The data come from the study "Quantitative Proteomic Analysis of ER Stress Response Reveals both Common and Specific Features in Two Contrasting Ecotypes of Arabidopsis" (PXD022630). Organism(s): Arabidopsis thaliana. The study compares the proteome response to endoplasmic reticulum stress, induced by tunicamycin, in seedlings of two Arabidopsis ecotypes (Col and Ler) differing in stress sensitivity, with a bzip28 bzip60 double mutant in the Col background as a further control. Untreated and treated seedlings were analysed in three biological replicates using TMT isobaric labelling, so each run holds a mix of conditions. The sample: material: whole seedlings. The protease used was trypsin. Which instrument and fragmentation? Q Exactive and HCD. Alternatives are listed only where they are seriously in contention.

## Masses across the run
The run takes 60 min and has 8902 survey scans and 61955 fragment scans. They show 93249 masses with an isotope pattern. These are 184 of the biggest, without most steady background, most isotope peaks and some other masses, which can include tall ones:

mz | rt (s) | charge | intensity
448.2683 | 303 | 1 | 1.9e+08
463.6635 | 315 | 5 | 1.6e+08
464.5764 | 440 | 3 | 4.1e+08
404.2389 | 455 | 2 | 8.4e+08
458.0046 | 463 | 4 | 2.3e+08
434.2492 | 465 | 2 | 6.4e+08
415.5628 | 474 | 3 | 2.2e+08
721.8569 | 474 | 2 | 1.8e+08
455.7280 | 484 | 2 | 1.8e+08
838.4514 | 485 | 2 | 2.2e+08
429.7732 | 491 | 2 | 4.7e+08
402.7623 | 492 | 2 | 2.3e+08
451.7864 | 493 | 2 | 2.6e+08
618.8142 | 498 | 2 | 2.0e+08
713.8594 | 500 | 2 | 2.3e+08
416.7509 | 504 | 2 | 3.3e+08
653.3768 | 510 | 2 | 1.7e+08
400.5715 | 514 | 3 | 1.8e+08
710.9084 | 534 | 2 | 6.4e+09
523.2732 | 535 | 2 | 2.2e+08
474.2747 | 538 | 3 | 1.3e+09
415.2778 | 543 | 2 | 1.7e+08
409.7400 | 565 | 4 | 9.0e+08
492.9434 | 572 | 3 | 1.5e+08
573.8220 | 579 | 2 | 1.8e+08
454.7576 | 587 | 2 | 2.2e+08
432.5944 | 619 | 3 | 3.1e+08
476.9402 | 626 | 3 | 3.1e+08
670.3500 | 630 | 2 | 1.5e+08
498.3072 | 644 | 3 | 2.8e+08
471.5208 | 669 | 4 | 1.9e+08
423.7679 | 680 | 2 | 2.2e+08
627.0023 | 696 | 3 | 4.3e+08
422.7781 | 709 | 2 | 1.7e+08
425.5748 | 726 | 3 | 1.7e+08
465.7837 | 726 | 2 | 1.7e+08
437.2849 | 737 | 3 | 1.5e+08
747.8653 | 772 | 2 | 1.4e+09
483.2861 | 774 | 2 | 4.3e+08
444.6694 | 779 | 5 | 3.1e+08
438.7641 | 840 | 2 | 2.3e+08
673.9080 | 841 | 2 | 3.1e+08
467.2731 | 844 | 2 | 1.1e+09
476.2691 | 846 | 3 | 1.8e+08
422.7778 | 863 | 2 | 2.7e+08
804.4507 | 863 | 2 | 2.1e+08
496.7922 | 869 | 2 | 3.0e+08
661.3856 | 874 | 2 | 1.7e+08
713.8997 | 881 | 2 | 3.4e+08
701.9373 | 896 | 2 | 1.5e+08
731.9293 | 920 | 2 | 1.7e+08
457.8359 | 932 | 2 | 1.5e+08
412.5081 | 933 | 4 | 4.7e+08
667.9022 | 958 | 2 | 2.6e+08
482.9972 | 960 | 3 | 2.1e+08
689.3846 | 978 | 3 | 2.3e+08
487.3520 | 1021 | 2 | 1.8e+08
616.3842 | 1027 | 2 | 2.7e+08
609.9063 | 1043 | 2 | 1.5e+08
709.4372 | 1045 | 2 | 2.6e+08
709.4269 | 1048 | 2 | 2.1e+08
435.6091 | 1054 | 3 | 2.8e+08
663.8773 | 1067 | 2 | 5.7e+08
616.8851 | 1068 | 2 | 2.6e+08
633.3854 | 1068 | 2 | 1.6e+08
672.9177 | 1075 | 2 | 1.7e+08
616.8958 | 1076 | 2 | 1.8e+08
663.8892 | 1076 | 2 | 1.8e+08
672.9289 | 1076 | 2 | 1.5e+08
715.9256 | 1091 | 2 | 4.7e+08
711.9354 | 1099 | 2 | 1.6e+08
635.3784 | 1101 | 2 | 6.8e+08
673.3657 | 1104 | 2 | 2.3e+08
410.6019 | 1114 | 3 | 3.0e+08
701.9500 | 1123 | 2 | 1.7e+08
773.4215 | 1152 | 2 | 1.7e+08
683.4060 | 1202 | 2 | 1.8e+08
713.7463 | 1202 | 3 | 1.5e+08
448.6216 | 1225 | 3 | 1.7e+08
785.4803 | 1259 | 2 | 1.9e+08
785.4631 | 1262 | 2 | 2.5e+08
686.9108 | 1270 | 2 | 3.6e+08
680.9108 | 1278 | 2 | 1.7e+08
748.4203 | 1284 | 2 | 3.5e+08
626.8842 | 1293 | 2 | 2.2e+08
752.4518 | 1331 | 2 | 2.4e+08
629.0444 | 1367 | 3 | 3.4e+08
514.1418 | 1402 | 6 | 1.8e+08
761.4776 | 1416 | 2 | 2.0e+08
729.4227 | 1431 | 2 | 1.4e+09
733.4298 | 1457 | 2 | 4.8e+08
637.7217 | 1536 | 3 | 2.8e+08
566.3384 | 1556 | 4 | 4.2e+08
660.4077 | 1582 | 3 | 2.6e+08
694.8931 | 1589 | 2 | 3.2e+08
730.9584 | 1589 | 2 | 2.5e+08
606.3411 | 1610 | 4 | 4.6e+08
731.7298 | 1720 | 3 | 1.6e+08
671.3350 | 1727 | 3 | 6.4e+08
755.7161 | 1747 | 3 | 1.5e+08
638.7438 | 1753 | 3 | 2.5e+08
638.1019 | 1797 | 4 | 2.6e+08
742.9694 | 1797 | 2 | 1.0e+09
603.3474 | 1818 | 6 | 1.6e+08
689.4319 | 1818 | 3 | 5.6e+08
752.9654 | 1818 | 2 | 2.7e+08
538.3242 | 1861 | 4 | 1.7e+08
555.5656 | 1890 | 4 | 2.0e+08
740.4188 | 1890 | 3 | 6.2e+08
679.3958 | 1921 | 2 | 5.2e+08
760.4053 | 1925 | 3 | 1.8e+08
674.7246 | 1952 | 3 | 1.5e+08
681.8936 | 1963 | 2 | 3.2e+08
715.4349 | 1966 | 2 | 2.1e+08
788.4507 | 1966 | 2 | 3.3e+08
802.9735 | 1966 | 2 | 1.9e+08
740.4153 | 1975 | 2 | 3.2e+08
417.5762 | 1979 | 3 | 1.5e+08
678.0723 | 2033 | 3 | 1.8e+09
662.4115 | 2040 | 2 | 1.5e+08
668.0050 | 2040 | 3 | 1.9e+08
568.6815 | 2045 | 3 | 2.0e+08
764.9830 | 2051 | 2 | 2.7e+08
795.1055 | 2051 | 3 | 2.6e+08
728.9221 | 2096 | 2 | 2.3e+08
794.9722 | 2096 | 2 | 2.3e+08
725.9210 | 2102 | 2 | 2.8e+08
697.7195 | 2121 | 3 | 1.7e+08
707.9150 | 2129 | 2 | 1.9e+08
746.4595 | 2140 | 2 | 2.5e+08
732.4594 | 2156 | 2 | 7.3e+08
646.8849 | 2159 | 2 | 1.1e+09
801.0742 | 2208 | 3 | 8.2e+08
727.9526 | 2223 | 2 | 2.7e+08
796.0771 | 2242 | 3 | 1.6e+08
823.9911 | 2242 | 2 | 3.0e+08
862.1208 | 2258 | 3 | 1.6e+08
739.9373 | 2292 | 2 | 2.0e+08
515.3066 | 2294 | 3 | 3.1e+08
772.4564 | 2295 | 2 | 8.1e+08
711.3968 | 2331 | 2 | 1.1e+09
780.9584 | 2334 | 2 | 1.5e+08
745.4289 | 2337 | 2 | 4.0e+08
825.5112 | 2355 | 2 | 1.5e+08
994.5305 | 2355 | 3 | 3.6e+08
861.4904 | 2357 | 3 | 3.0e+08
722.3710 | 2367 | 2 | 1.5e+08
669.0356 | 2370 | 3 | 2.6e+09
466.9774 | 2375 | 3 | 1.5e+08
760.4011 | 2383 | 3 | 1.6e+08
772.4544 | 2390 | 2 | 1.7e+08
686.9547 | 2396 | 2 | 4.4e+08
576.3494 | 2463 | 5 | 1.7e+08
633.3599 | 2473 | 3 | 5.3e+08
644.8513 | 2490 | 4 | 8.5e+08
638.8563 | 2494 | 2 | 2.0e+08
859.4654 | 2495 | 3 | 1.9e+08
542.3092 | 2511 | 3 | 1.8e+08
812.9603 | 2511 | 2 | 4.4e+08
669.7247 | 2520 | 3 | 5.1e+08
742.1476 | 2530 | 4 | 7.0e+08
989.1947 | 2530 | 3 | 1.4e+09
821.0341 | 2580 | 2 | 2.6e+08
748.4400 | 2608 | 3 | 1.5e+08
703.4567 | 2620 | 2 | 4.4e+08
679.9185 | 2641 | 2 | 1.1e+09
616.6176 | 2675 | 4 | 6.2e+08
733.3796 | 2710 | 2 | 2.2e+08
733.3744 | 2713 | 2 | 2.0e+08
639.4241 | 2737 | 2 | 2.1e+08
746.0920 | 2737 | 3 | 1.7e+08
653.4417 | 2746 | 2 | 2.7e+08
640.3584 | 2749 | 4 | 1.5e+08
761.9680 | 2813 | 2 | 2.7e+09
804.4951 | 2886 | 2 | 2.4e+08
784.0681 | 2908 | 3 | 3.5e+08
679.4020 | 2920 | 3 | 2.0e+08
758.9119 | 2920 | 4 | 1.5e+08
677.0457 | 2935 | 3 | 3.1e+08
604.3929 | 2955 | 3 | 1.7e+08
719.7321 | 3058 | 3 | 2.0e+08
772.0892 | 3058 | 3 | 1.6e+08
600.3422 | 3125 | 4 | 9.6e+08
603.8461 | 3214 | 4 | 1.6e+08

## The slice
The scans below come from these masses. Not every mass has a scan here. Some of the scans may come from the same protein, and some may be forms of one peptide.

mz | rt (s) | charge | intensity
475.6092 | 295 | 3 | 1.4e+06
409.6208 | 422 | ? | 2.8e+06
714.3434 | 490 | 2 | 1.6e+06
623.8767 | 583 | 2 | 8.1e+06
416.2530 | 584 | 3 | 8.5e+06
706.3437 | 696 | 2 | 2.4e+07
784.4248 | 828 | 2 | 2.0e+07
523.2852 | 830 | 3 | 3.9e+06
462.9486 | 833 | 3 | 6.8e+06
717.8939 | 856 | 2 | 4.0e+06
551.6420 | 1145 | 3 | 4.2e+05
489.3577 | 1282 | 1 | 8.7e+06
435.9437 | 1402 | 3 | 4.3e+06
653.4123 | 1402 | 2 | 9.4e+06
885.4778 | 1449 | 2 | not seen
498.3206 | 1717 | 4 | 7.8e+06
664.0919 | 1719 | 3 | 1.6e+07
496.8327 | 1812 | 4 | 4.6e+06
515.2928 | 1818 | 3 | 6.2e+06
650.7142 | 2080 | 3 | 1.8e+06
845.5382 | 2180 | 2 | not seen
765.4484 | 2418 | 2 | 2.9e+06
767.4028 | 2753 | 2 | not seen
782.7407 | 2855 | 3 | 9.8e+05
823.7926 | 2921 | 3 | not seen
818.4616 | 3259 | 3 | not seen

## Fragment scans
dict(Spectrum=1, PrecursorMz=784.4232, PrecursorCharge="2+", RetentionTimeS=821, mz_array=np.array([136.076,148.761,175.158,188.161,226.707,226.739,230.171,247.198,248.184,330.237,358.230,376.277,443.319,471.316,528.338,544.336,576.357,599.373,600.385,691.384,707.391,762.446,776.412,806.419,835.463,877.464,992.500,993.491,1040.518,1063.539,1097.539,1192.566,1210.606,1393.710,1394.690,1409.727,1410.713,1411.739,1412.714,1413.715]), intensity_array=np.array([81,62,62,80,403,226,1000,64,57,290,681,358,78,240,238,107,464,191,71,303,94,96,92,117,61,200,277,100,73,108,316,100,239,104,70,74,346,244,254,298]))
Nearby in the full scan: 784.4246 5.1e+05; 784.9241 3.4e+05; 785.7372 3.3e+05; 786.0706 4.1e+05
Top candidate: [TMT6plex]-QIGAYDDAEK[TMT6plex] (prob. 90%)
Source protein: Large ribosomal subunit protein uL4y (RPL4D, P49691) (or a close relative)
Peaks accounted for:
376.277 y1
576.357 y3
691.384 y4
806.419 y5
1040.518 y7
1097.539 y8
1210.606 y9
358.230 b1
471.316 b2
528.338 b3
599.373 b4
762.446 b5
877.464 b6
992.500 b7
1063.539 b8
1192.566 b9
330.237 a1
443.319 a2
136.076 immonium Y
230.171 intact tag
600.385 b4 M+1
993.491 b7 M+1

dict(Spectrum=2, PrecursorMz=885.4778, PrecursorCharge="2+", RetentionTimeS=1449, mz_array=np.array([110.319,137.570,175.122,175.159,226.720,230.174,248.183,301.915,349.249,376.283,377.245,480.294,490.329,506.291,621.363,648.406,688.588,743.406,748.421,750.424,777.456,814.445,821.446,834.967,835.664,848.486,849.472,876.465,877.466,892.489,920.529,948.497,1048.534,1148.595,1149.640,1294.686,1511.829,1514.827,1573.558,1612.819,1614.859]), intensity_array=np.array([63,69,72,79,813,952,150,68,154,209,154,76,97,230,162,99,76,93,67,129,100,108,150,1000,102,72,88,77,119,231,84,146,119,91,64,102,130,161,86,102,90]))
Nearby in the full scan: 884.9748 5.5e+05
Top candidate: not identified

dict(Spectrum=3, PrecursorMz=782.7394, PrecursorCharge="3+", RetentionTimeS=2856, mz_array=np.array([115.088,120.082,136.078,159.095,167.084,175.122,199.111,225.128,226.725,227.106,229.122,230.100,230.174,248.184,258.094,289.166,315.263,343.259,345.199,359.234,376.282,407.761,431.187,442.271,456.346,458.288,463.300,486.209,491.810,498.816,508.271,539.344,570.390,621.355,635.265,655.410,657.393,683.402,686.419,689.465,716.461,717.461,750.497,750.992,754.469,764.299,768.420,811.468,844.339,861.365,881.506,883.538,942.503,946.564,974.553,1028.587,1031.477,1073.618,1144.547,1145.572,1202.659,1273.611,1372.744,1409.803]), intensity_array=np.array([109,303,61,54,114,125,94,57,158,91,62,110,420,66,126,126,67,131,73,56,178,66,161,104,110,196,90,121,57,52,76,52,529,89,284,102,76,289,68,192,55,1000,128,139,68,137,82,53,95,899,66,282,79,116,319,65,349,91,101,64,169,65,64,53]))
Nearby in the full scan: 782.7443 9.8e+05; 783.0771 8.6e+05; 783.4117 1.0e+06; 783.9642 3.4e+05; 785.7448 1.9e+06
Top candidate: [TMT6plex]-ILNFPC[Carbamidomethyl]VELGLPEGC[Carbamidomethyl]ENR (prob. 99%)
Source protein: UDP-glycosyltransferase 73B4 (UGT73B4, Q7Y232)
Peaks accounted for:
175.122 y1
289.166 y2
635.265 y5
861.365 y7
431.187 y7 2+
1031.477 y9
1144.547 y10
1273.611 y11
343.259 b1
456.346 b2
570.390 b3
717.461 b4
974.553 b6
1073.618 b7
1202.659 b8
844.339 y7-NH3
315.263 a1
689.465 a4
946.564 a6
199.111 PE-CO internal
227.106 PE internal
229.122 VE internal
230.100 PC[Carbamidomethyl]-CO internal
258.094 PC[Carbamidomethyl] internal
486.209 PC[Carbamidomethyl]VE internal
120.082 immonium F
230.174 intact tag

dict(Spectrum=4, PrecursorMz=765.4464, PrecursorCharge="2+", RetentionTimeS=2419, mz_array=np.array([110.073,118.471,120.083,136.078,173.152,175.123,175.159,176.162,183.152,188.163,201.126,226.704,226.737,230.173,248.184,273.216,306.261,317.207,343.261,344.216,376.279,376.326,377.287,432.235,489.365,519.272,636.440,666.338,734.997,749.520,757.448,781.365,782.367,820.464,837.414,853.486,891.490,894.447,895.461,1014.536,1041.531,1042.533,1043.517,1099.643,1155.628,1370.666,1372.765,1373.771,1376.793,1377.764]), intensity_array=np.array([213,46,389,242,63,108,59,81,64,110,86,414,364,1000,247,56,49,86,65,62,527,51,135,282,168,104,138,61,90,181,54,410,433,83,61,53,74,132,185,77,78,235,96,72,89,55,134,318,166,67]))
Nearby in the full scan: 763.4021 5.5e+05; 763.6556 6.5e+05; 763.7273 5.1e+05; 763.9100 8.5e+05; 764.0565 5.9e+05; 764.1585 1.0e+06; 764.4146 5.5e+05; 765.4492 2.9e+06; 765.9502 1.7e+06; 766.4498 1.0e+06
Top candidate: [TMT6plex]-SDSFDLFLK[TMT6plex] (prob. 99%)
Source protein: UDP-glycosyltransferase 73B4 (UGT73B4, Q7Y232)
Peaks accounted for:
376.279 y1
489.365 y2
636.440 y3
749.520 y4
317.207 b1
432.235 b2
519.272 b3
666.338 b4
781.365 b5
894.447 b6
1041.531 b7
120.083 immonium F
230.173 intact tag
377.287 y1 M+1

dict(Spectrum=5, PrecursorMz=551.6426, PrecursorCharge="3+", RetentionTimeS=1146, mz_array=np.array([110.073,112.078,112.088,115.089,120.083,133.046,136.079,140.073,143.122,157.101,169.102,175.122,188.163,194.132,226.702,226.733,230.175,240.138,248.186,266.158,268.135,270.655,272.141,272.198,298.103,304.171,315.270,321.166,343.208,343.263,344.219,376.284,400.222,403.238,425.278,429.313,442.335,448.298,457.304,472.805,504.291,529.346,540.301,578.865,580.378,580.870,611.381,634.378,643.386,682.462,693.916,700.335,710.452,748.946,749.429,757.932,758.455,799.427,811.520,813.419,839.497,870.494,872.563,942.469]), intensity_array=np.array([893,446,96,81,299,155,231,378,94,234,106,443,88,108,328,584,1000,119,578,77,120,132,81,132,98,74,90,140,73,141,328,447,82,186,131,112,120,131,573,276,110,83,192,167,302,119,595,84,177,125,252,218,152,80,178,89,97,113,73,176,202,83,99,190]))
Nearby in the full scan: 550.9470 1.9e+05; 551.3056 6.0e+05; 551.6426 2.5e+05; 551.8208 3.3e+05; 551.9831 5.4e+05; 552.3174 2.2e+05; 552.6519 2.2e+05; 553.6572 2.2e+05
Top candidate: [TMT6plex]-NLPGVELC[Carbamidomethyl]HVER as its M+1 isotope (prob. 99%)
Source protein: Large ribosomal subunit protein uL4y (RPL4D, P49691) (or a close relative)
Peaks accounted for:
175.122 y1
304.171 y2
403.238 y3
540.301 y4
270.655 y4 2+
700.335 y5
813.419 y6
942.469 y7
344.219 b1
457.304 b2
611.381 b4
710.452 b5
839.497 b6
429.313 a2
682.462 a5
110.073 immonium H
112.088 immonium R-NH3
133.046 immonium C(cam)
230.175 intact tag

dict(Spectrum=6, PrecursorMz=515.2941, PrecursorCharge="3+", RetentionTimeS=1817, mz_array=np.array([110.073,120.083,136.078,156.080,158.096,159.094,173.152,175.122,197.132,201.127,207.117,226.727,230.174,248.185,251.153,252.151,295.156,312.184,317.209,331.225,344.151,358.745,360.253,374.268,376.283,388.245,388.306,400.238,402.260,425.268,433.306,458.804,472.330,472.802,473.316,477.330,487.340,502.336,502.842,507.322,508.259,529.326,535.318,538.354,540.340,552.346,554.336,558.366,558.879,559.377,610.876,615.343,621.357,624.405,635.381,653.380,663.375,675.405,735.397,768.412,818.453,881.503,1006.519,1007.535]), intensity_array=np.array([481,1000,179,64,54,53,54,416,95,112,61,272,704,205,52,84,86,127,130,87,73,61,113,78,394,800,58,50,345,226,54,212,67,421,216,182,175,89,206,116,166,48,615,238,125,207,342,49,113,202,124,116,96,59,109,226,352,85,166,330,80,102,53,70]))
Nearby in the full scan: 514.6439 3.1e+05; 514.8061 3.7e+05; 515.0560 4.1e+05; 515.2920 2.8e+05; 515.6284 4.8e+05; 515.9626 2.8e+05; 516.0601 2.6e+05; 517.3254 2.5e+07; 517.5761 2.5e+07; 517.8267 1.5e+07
Top candidate: [TMT6plex]-SAFQIDDILHR (prob. 99%)
Source protein: O-fucosyltransferase 36 (OFUT36, Q9FK30)
Peaks accounted for:
175.122 y1
312.184 y2
425.268 y3
538.354 y4
653.380 y5
768.412 y6
881.503 y7
317.209 b1
388.245 b2
535.318 b3
663.375 b4
1006.519 b7
158.096 y1-NH3
295.156 y2-NH3
635.381 y5-H2O
360.253 a2
507.322 a3
251.153 LH internal
344.151 IDD internal
110.073 immonium H
120.083 immonium F
230.174 intact tag

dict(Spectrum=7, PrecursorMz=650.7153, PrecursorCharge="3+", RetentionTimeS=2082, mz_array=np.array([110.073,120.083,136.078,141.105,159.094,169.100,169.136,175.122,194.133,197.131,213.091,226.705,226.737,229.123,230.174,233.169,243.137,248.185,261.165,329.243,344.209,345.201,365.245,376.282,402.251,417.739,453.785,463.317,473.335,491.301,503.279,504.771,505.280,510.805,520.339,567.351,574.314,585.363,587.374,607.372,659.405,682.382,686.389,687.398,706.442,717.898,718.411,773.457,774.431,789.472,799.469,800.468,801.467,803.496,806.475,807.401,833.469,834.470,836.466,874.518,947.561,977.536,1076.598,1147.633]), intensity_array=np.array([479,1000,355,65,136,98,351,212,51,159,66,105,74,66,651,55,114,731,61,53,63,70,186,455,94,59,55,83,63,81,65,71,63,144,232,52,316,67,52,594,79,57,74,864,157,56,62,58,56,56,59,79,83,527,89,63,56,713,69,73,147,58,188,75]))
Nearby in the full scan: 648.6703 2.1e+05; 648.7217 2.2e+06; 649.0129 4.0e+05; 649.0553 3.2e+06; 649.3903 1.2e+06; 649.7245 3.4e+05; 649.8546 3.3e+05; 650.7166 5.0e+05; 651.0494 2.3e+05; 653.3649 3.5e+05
Top candidate: [TMT6plex]-DTGALFLEAPVSGSK[TMT6plex] (prob. 99%)
Source protein: Glyoxylate/succinic semialdehyde reductase 2, chloroplastic (GLYR2, F4I907)
Peaks accounted for:
376.282 y1
463.317 y2
520.339 y3
607.372 y4
706.442 y5
803.496 y6
402.251 y6 2+
345.201 b1
503.279 b3
574.314 b4
687.398 b5
834.470 b6
947.561 b7
1076.598 b8
1147.633 b9
659.405 a5
806.475 a6
141.105 AP-CO internal
169.100 AP internal
169.136 PV-CO internal
197.131 PV internal
233.169 LF-CO internal
243.137 LE internal
261.165 LF internal
120.083 immonium F
230.174 intact tag

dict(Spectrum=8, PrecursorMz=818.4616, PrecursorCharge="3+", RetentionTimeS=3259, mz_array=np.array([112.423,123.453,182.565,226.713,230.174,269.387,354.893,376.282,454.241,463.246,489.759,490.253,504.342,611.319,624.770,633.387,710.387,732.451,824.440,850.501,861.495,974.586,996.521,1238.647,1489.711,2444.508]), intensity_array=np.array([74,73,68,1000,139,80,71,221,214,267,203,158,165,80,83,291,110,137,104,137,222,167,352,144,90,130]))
Top candidate: [TMT6plex]-YMSVNTAIEQLLEVEQK[TMT6plex] (prob. 99%)
Source protein: Probable diphthine methyl ester synthase (At4g31790, O81769)
Peaks accounted for:
376.282 y1
504.342 y2
633.387 y3
732.451 y4
861.495 y5
974.586 y6
611.319 b3
710.387 b4
824.440 b5
996.521 b7
1238.647 b9
230.174 intact tag

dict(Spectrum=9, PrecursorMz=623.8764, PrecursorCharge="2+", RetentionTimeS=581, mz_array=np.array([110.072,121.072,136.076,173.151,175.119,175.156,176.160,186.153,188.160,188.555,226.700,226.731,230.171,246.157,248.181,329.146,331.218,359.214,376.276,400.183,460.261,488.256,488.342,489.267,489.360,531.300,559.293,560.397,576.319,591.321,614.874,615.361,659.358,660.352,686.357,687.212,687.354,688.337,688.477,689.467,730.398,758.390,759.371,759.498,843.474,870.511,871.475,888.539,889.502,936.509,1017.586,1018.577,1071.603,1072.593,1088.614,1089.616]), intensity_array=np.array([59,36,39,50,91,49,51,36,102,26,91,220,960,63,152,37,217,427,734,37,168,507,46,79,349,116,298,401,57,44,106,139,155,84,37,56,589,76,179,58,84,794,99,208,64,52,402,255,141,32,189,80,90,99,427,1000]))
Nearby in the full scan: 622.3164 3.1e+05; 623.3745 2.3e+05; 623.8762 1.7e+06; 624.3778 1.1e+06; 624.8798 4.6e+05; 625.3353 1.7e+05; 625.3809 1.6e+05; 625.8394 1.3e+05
Top candidate: [TMT6plex]-EEAQAIK[TMT6plex] (prob. 90%)
Source protein: Large ribosomal subunit protein uL4y (RPL4D, P49691)
Peaks accounted for:
376.276 y1
489.360 y2
560.397 y3
759.498 y5
888.539 y6
359.214 b1
488.256 b2
559.293 b3
687.354 b4
758.390 b5
871.475 b6
331.218 a1
460.261 a2
531.300 a3
659.358 a4
730.398 a5
843.474 a6
614.874 prec-H2O 2+
615.361 prec-NH3 2+
329.146 EAQ internal
400.183 EAQA internal
230.171 intact tag
489.267 b2 M+1
660.352 a4 M+1

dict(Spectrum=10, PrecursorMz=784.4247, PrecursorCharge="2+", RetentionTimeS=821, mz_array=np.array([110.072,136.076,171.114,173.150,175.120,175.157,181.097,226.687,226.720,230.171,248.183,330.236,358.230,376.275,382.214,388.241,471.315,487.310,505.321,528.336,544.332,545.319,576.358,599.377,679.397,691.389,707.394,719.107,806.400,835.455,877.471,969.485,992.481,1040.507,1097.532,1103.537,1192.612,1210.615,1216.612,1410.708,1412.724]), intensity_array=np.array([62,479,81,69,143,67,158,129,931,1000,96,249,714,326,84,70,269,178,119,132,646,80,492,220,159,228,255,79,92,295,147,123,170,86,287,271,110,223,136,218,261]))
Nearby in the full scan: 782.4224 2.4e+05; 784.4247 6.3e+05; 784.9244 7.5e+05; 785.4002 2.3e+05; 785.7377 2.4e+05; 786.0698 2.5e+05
Same precursor as scan 1 and at about the same time. Shared peaks include that scan's b7, y1, y3, y4, y5, y7, y8 and y9.
Top candidate: [TMT6plex]-QIGAYDDAEK[TMT6plex] (prob. 90%)
Source protein: Large ribosomal subunit protein uL4y (RPL4D, P49691) (or a close relative)
Peaks accounted for:
376.275 y1
505.321 y2
576.358 y3
691.389 y4
806.400 y5
969.485 y6
1040.507 y7
1097.532 y8
1210.615 y9
358.230 b1
471.315 b2
528.336 b3
599.377 b4
877.471 b6
992.481 b7
487.310 y2-H2O
330.236 a1
171.114 IG internal
136.076 immonium Y
230.171 intact tag

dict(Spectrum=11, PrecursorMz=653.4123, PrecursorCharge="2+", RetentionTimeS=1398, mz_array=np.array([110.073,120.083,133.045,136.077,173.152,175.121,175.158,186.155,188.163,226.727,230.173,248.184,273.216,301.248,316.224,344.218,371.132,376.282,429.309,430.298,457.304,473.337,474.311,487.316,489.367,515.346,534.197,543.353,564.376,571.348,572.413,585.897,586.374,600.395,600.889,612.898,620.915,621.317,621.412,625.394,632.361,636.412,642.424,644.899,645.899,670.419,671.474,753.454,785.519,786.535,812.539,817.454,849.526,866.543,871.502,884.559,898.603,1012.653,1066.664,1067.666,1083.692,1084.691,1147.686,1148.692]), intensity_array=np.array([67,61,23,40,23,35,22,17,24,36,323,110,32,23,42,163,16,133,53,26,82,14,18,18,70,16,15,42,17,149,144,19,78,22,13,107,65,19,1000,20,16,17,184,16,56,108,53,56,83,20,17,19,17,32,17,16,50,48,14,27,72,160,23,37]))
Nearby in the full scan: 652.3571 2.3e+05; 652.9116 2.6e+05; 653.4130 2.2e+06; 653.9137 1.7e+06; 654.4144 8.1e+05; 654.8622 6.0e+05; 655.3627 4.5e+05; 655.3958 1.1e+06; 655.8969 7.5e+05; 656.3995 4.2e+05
Top candidate: [TMT6plex]-NLNVM[Oxidation]LK[TMT6plex] (prob. 99%)
Source protein: a variant or close relative of Large ribosomal subunit protein uL4y (RPL4D, P49691)
Peaks accounted for:
376.282 y1
489.367 y2
636.412 y3
849.526 y5
344.218 b1
457.304 b2
571.348 b3
670.419 b4
817.454 b5
572.413 y3-CH4SO
671.474 y4-CH4SO
785.519 y5-CH4SO
898.603 y6-CH4SO
753.454 b5-CH4SO
866.543 b6-CH4SO
316.224 a1
429.309 a2
543.353 a3
642.424 a4
621.412 prec-CH4SO 2+
644.899 prec-NH3 2+
230.173 intact tag
786.535 y5-CH4SO M+1

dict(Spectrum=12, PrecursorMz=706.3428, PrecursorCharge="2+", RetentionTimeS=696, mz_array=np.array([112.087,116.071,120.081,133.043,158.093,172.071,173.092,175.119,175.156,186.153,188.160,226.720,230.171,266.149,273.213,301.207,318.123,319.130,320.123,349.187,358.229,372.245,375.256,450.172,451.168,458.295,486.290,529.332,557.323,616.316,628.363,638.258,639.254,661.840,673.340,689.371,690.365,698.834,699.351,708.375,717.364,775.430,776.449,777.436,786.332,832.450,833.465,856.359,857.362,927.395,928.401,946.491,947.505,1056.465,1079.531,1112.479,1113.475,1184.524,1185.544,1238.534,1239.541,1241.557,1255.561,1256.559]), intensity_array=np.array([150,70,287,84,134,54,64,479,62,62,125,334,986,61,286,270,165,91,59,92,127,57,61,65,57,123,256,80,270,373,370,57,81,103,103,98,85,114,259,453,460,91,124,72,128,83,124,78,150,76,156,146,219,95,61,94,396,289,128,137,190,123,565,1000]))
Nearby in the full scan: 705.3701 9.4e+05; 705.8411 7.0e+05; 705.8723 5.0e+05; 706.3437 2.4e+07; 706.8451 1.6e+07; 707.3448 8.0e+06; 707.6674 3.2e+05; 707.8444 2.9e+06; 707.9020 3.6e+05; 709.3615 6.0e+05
Top candidate: [TMT6plex]-AGQAAFGNMC[Carbamidomethyl]R (prob. 90%)
Source protein: Large ribosomal subunit protein uL4y (RPL4D, P49691) (or a close relative)
Peaks accounted for:
175.119 y1
319.130 y5 2+
301.207 b1
358.229 b2
486.290 b3
557.323 b4
628.363 b5
775.430 b6
832.450 b7
946.491 b8
158.093 y1-NH3
318.123 y2-NH3
273.213 a1
458.295 a3
529.332 a4
112.087 immonium R-NH3
120.081 immonium F
133.043 immonium C(cam)
230.171 intact tag

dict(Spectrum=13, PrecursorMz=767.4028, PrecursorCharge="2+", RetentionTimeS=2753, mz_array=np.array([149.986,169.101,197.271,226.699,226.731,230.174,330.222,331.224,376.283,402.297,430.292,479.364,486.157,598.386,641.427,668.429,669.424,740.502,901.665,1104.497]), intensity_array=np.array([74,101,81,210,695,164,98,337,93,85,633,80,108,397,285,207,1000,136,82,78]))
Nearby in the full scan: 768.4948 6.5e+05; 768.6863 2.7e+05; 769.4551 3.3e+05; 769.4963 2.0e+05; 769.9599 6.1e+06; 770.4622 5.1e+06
Top candidate: unidentified

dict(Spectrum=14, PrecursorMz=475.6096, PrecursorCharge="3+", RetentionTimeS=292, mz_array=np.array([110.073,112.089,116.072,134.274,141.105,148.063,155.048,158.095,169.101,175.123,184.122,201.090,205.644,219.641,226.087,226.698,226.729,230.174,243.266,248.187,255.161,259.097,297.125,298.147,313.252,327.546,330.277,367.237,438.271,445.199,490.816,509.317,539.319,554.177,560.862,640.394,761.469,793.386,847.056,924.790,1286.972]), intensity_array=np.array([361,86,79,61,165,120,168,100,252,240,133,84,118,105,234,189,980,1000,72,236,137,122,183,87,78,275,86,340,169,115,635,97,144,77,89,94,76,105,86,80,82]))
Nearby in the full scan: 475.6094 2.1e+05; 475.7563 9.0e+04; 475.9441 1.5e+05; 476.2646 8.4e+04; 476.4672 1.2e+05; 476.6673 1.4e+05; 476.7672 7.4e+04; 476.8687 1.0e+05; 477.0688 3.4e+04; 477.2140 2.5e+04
Top candidate: [TMT6plex]-HAANK[TMT6plex]PAEE (prob. 99%)
Source protein: Two-on-two hemoglobin-3 (GLB3, Q67XG0)
Peaks accounted for:
148.063 y1
445.199 y4
367.237 b1
184.122 b1 2+
438.271 b2
219.641 b2 2+
509.317 b3
255.161 b3 2+
490.816 b5 2+
259.097 y2-H2O
298.147 PAE internal
110.073 immonium H
230.174 intact tag

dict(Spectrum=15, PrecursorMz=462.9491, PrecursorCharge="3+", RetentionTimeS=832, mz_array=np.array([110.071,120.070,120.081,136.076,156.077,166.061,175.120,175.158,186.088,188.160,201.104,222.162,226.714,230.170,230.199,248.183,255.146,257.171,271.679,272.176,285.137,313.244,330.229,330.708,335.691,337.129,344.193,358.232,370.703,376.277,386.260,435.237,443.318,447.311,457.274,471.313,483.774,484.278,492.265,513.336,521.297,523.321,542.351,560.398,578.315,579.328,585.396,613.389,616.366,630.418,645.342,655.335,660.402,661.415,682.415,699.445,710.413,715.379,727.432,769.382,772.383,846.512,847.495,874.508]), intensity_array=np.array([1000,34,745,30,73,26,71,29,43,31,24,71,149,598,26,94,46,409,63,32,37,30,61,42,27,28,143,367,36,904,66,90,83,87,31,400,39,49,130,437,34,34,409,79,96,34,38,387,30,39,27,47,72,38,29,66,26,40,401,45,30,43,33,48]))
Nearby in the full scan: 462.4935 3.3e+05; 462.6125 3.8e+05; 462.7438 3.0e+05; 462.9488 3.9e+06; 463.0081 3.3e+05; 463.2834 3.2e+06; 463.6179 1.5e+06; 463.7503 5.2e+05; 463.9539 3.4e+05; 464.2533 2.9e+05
Top candidate: [TMT6plex]-QIAANFHK[TMT6plex] (prob. 99%)
Source protein: 4-coumarate--CoA ligase 1 (4CL1, Q42524)
Peaks accounted for:
376.277 y1
513.336 y2
257.171 y2 2+
660.402 y3
330.708 y3 2+
358.232 b1
471.313 b2
542.351 b3
613.389 b4
727.432 b5
874.508 b6
443.318 a2
585.396 a4
699.445 a5
846.512 a6
457.274 prec-NH3 3+
186.088 AN internal
285.137 FH internal
110.071 immonium H
120.081 immonium F
230.170 intact tag
661.415 y3 M+1

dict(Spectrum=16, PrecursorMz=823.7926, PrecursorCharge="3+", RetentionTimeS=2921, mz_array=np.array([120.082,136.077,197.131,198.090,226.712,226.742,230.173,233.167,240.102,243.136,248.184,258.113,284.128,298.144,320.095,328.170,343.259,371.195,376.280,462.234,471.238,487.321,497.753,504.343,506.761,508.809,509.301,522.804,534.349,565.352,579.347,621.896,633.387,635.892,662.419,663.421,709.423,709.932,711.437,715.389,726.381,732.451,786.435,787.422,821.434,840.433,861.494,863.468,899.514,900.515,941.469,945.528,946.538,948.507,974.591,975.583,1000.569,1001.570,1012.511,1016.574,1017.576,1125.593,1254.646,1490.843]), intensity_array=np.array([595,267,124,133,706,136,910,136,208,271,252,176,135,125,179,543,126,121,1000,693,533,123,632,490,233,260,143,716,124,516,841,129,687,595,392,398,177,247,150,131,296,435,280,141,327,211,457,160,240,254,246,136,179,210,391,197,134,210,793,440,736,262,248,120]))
Against scan 8, this peptide measures about 15.99 Da heavier. The peaks in common include scan 8's y1, y2, y3, y4, y5 and y6. Moved by the same mass: scan 8's b4 to 726.381, b5 to 840.433, b7 to 1012.511, b9 to 1254.646.
Top candidate: [TMT6plex]-YM[Oxidation]SVNTAIEQLLEVEQK[TMT6plex] (prob. 99%)
Source protein: Probable diphthine methyl ester synthase (At4g31790, O81769)
Peaks accounted for:
376.280 y1
504.343 y2
633.387 y3
732.451 y4
861.494 y5
974.591 y6
726.381 b4
840.433 b5
941.469 b6
1012.511 b7
1125.593 b8
1254.646 b9
487.321 y2-NH3
948.507 b7-CH4SO
371.195 IEQ internal
136.077 immonium Y
230.173 intact tag
975.583 y6 M+1

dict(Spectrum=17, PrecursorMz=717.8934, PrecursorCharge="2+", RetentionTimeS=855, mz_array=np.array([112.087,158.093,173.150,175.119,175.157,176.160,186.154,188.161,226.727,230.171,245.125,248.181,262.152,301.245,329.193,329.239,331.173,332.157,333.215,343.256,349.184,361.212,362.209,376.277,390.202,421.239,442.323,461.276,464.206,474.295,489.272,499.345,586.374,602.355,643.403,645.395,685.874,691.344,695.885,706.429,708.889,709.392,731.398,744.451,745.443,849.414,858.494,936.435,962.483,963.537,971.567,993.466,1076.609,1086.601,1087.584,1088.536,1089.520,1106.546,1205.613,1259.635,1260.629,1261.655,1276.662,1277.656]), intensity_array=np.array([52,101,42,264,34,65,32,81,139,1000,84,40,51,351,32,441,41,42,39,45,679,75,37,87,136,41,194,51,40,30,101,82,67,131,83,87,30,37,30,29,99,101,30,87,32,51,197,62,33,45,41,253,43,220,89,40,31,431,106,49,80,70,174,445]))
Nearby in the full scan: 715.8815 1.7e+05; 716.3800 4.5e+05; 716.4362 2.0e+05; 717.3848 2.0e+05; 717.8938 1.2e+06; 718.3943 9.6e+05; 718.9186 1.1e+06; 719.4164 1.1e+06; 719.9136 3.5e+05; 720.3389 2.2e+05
Top candidate: [TMT6plex]-VLGSGTNLDSSR (prob. 90%)
Source protein: L-lactate dehydrogenase (Q8LBD5)
Peaks accounted for:
175.119 y1
262.152 y2
349.184 y3
464.206 y4
691.344 y6
849.414 y8
936.435 y9
993.466 y10
1106.546 y11
329.239 b1
442.323 b2
499.345 b3
586.374 b4
643.403 b5
744.451 b6
858.494 b7
971.567 b8
1086.601 b9
158.093 y1-NH3
245.125 y2-NH3
331.173 y3-H2O
332.157 y3-NH3
1088.536 y11-H2O
1089.520 y11-NH3
301.245 a1
708.889 prec-H2O 2+
709.392 prec-NH3 2+
112.087 immonium R-NH3
230.171 intact tag
745.443 b6 M+1

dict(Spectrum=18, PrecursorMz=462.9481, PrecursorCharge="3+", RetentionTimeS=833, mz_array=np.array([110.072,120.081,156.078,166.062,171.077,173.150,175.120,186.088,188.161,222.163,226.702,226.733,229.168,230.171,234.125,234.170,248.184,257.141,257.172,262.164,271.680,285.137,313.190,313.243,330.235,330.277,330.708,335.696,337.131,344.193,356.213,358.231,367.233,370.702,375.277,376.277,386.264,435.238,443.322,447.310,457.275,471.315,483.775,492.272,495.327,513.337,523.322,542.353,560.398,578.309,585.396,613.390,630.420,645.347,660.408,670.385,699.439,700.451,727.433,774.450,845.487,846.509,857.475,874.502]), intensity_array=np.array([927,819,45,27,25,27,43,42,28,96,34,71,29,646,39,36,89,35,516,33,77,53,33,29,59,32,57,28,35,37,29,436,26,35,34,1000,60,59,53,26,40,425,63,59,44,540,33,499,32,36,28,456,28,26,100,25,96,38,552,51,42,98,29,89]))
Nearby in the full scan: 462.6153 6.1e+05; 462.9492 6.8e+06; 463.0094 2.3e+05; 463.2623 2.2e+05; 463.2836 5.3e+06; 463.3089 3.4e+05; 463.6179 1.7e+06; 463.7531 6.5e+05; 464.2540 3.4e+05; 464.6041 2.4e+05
Same precursor as scan 15 and at about the same time. Recurring here: scan 15's b4, b5, b6, y1, y2, y2 2+, y3 and y3 2+.
Top candidate: [TMT6plex]-QIAANFHK[TMT6plex] (prob. 90%)
Source protein: 4-coumarate--CoA ligase 1 (4CL1, Q42524)
Peaks accounted for:
376.277 y1
513.337 y2
257.172 y2 2+
660.408 y3
330.708 y3 2+
774.450 y4
845.487 y5
358.231 b1
471.315 b2
542.353 b3
613.390 b4
727.433 b5
874.502 b6
495.327 y2-H2O
857.475 b6-NH3
330.235 a1
443.322 a2
585.396 a4
699.439 a5
846.509 a6
457.275 prec-NH3 3+
186.088 AN internal
257.141 FH-CO internal
285.137 FH internal
110.072 immonium H
120.081 immonium F
230.171 intact tag
700.451 a5 M+1

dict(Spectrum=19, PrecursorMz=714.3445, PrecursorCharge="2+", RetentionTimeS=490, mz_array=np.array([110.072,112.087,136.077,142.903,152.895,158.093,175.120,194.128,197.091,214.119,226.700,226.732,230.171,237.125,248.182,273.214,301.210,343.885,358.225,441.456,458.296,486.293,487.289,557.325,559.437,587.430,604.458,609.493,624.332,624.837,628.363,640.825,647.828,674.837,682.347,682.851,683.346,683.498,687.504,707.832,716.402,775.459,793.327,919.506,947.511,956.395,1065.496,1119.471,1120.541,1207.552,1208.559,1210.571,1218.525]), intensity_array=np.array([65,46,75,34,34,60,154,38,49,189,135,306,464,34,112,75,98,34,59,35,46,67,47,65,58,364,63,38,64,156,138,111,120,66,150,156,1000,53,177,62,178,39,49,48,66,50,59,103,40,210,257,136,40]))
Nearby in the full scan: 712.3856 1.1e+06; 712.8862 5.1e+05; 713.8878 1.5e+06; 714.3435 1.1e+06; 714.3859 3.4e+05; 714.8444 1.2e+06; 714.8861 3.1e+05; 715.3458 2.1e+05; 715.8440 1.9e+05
Relative to scan 12, this peptide measures about 16.00 Da heavier. Recurring here: that scan's b1, b2, b3, b4, b5 and y1.
Top candidate: [TMT6plex]-AGQAAFGNM[Oxidation]C[Carbamidomethyl]R (prob. 90%)
Source protein: Large ribosomal subunit protein uL4y (RPL4D, P49691) (or a close relative)
Peaks accounted for:
175.120 y1
301.210 b1
358.225 b2
486.293 b3
557.325 b4
628.363 b5
775.459 b6
158.093 y1-NH3
273.214 a1
458.296 a3
682.347 prec-CH4SO 2+
112.087 immonium R-NH3
230.171 intact tag
682.851 prec-CH4SO 2+ M+1

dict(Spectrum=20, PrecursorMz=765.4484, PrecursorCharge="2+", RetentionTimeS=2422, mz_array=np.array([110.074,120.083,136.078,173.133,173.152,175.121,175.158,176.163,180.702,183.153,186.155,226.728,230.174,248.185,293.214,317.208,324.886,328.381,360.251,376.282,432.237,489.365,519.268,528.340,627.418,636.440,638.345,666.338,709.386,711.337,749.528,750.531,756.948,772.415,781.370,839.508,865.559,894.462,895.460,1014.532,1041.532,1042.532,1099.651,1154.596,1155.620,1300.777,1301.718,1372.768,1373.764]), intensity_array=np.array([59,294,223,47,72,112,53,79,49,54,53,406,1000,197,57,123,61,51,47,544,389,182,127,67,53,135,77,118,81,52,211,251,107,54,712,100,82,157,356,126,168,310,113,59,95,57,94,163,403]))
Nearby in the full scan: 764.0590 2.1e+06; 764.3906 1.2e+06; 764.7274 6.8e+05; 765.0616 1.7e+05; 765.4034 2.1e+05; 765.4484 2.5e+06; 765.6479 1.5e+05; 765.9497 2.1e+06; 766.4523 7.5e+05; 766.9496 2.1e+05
The same precursor as scan 4 and at about the same time. Shared peaks include scan 4's b4, b5, b6, b7, y1, y2, y3 and y4.
Top candidate: [TMT6plex]-SDSFDLFLK[TMT6plex] (prob. 99%)
Source protein: UDP-glycosyltransferase 73B4 (UGT73B4, Q7Y232)
Peaks accounted for:
376.282 y1
489.365 y2
636.440 y3
749.528 y4
317.208 b1
432.237 b2
519.268 b3
666.338 b4
781.370 b5
894.462 b6
1041.532 b7
1154.596 b8
638.345 a4
756.948 prec-NH3 2+
120.083 immonium F
230.174 intact tag

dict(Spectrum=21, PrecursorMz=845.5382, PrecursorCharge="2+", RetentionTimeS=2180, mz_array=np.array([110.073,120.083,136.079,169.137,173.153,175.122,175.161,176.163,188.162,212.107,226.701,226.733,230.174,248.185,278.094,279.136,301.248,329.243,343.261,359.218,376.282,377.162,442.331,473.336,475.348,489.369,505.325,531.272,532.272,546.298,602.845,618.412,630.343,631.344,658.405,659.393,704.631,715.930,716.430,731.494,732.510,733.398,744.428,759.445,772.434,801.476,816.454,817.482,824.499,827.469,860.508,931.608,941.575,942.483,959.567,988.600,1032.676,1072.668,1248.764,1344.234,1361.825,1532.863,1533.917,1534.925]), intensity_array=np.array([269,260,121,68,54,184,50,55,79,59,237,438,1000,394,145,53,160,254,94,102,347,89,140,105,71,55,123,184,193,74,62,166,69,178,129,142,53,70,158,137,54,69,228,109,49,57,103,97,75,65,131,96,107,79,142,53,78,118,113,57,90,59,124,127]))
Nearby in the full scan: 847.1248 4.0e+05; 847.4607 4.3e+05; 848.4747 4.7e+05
Top candidate: [TMT6plex]-VLSETTVILEK[TMT6plex] (prob. 99%)
Source protein: hypothetical protein (At2g30710, A0A178VNP5)
Peaks accounted for:
376.282 y1
505.325 y2
618.412 y3
731.494 y4
931.608 y6
1032.676 y7
1248.764 y9
1361.825 y10
329.243 b1
442.331 b2
658.405 b4
759.445 b5
860.508 b6
959.567 b7
1072.668 b8
941.575 b7-H2O
301.248 a1
230.174 intact tag
732.510 y4 M+1

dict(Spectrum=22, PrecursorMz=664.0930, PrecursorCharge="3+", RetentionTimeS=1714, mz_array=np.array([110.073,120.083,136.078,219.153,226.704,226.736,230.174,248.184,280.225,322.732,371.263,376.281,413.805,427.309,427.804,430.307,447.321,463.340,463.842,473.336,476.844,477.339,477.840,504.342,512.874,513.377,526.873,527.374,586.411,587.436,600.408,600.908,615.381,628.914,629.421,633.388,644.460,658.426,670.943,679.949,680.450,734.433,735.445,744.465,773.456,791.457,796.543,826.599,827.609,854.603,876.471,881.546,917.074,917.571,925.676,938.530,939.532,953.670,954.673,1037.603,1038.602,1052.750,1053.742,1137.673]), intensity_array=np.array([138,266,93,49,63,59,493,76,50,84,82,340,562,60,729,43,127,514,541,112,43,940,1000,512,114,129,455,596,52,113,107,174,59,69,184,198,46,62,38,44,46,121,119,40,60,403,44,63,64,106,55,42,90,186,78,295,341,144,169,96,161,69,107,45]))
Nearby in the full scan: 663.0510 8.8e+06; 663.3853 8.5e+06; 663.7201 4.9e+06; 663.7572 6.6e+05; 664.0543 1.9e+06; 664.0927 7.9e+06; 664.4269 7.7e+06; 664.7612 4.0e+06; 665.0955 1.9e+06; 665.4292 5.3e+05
Top candidate: [TMT6plex]-K[TMT6plex]GPLVVFGTEGAK[TMT6plex] (prob. 99%)
Source protein: Large ribosomal subunit protein uL4y (RPL4D, P49691)
Peaks accounted for:
376.281 y1
447.321 y2
504.342 y3
633.388 y4
734.433 y5
791.457 y6
938.530 y7
1037.603 y8
587.436 b1
644.460 b2
322.732 b2 2+
371.263 b3 2+
854.603 b4
427.804 b4 2+
953.670 b5
477.339 b5 2+
1052.750 b6
526.873 b6 2+
600.408 b7 2+
628.914 b8 2+
615.381 y4-H2O
773.456 y6-H2O
735.445 b10-NH3 2+
826.599 a4
925.676 a5
120.083 immonium F
230.174 intact tag
477.840 b5 2+ M+1
527.374 b6 2+ M+1
827.609 a4 M+1
939.532 y7 M+1
954.673 b5 M+1

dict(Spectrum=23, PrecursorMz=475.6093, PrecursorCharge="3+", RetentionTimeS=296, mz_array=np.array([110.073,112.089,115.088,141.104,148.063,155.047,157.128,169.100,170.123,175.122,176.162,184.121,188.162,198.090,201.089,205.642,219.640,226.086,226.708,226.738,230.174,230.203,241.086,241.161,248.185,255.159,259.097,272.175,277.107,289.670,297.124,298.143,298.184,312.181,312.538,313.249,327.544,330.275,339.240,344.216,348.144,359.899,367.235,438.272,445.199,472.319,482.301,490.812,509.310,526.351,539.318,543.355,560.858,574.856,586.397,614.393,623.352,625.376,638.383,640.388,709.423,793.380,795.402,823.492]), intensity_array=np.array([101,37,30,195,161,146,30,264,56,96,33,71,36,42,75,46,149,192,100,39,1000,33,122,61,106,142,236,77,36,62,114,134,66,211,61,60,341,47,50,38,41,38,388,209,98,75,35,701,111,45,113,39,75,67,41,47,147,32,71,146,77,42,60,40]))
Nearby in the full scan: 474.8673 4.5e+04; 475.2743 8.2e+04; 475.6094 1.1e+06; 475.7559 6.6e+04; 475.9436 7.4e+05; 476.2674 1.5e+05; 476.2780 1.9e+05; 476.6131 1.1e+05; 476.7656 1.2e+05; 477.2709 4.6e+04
Same precursor as scan 14 and at about the same time. The peaks in common include scan 14's b1 2+, b2, b2 2+, b3, b3 2+, b5 2+, y1 and y4.
Top candidate: [TMT6plex]-HAANK[TMT6plex]PAEE (prob. 99%)
Source protein: Two-on-two hemoglobin-3 (GLB3, Q67XG0)
Peaks accounted for:
148.063 y1
277.107 y2
348.144 y3
445.199 y4
367.235 b1
184.121 b1 2+
438.272 b2
219.640 b2 2+
509.310 b3
255.159 b3 2+
623.352 b4
312.181 b4 2+
490.812 b5 2+
574.856 b7 2+
259.097 y2-H2O
482.301 b5-NH3 2+
339.240 a1
141.104 PA-CO internal
169.100 PA internal
201.089 AE internal
298.143 PAE internal
472.319 NK[TMT6plex] internal
543.355 ANK[TMT6plex] internal
614.393 AANK[TMT6plex] internal
110.073 immonium H
230.174 intact tag

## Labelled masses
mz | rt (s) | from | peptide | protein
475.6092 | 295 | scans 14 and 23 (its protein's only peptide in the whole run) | [TMT6plex]-HAANK[TMT6plex]PAEE | GLB3 (rests on one peptide)
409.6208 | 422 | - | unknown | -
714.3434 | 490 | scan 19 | [TMT6plex]-AGQAAFGNM[Oxidation]C[Carbamidomethyl]R | RPL4D (or a close relative)
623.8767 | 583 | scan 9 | [TMT6plex]-EEAQAIK[TMT6plex] | RPL4D
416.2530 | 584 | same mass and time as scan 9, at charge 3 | [TMT6plex]-EEAQAIK[TMT6plex] | RPL4D
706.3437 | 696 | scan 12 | [TMT6plex]-AGQAAFGNMC[Carbamidomethyl]R | RPL4D (or a close relative)
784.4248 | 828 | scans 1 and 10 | [TMT6plex]-QIGAYDDAEK[TMT6plex] | RPL4D (or a close relative)
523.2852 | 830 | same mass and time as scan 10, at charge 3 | [TMT6plex]-QIGAYDDAEK[TMT6plex] | RPL4D (or a close relative)
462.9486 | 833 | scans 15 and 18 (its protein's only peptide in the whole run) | [TMT6plex]-QIAANFHK[TMT6plex] | 4CL1 (rests on one peptide)
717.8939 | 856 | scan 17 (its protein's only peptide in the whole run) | [TMT6plex]-VLGSGTNLDSSR | L-lactate dehydrogenase (Q8LBD5) (rests on one peptide)
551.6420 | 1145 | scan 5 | [TMT6plex]-NLPGVELC[Carbamidomethyl]HVER as its M+1 isotope | RPL4D (or a close relative)
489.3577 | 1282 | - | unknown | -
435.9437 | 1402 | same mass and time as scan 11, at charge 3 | [TMT6plex]-NLNVM[Oxidation]LK[TMT6plex] | a variant or close relative of RPL4D
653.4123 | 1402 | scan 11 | [TMT6plex]-NLNVM[Oxidation]LK[TMT6plex] | a variant or close relative of RPL4D
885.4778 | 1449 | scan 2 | unknown | -
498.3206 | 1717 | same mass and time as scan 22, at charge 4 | [TMT6plex]-K[TMT6plex]GPLVVFGTEGAK[TMT6plex] | RPL4D
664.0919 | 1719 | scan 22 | [TMT6plex]-K[TMT6plex]GPLVVFGTEGAK[TMT6plex] | RPL4D
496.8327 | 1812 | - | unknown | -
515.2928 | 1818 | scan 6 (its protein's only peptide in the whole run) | [TMT6plex]-SAFQIDDILHR | OFUT36 (rests on one peptide)
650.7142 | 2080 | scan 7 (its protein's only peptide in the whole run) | [TMT6plex]-DTGALFLEAPVSGSK[TMT6plex] | GLYR2 (rests on one peptide)
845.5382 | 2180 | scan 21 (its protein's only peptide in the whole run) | [TMT6plex]-VLSETTVILEK[TMT6plex] | hypothetical protein (A0A178VNP5) (rests on one peptide)
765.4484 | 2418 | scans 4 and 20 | [TMT6plex]-SDSFDLFLK[TMT6plex] | UGT73B4
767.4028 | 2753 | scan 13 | unknown | -
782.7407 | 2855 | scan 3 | [TMT6plex]-ILNFPC[Carbamidomethyl]VELGLPEGC[Carbamidomethyl]ENR | UGT73B4
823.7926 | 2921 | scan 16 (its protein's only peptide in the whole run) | [TMT6plex]-YM[Oxidation]SVNTAIEQLLEVEQK[TMT6plex] | At4g31790 (rests on one peptide)
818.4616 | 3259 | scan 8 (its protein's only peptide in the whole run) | [TMT6plex]-YMSVNTAIEQLLEVEQK[TMT6plex] | At4g31790 (rests on one peptide)

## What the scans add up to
- Scans 1, 5, 9, 10, 11, 12, 19 and 22: 6 peptides of Large ribosomal subunit protein uL4y (RPL4D, P49691) or of its close relatives.
- Scans 3, 4 and 20: 2 peptides of UDP-glycosyltransferase 73B4 (UGT73B4, Q7Y232). These scans cover residues 68-85 and 94-102 of its 484 residues.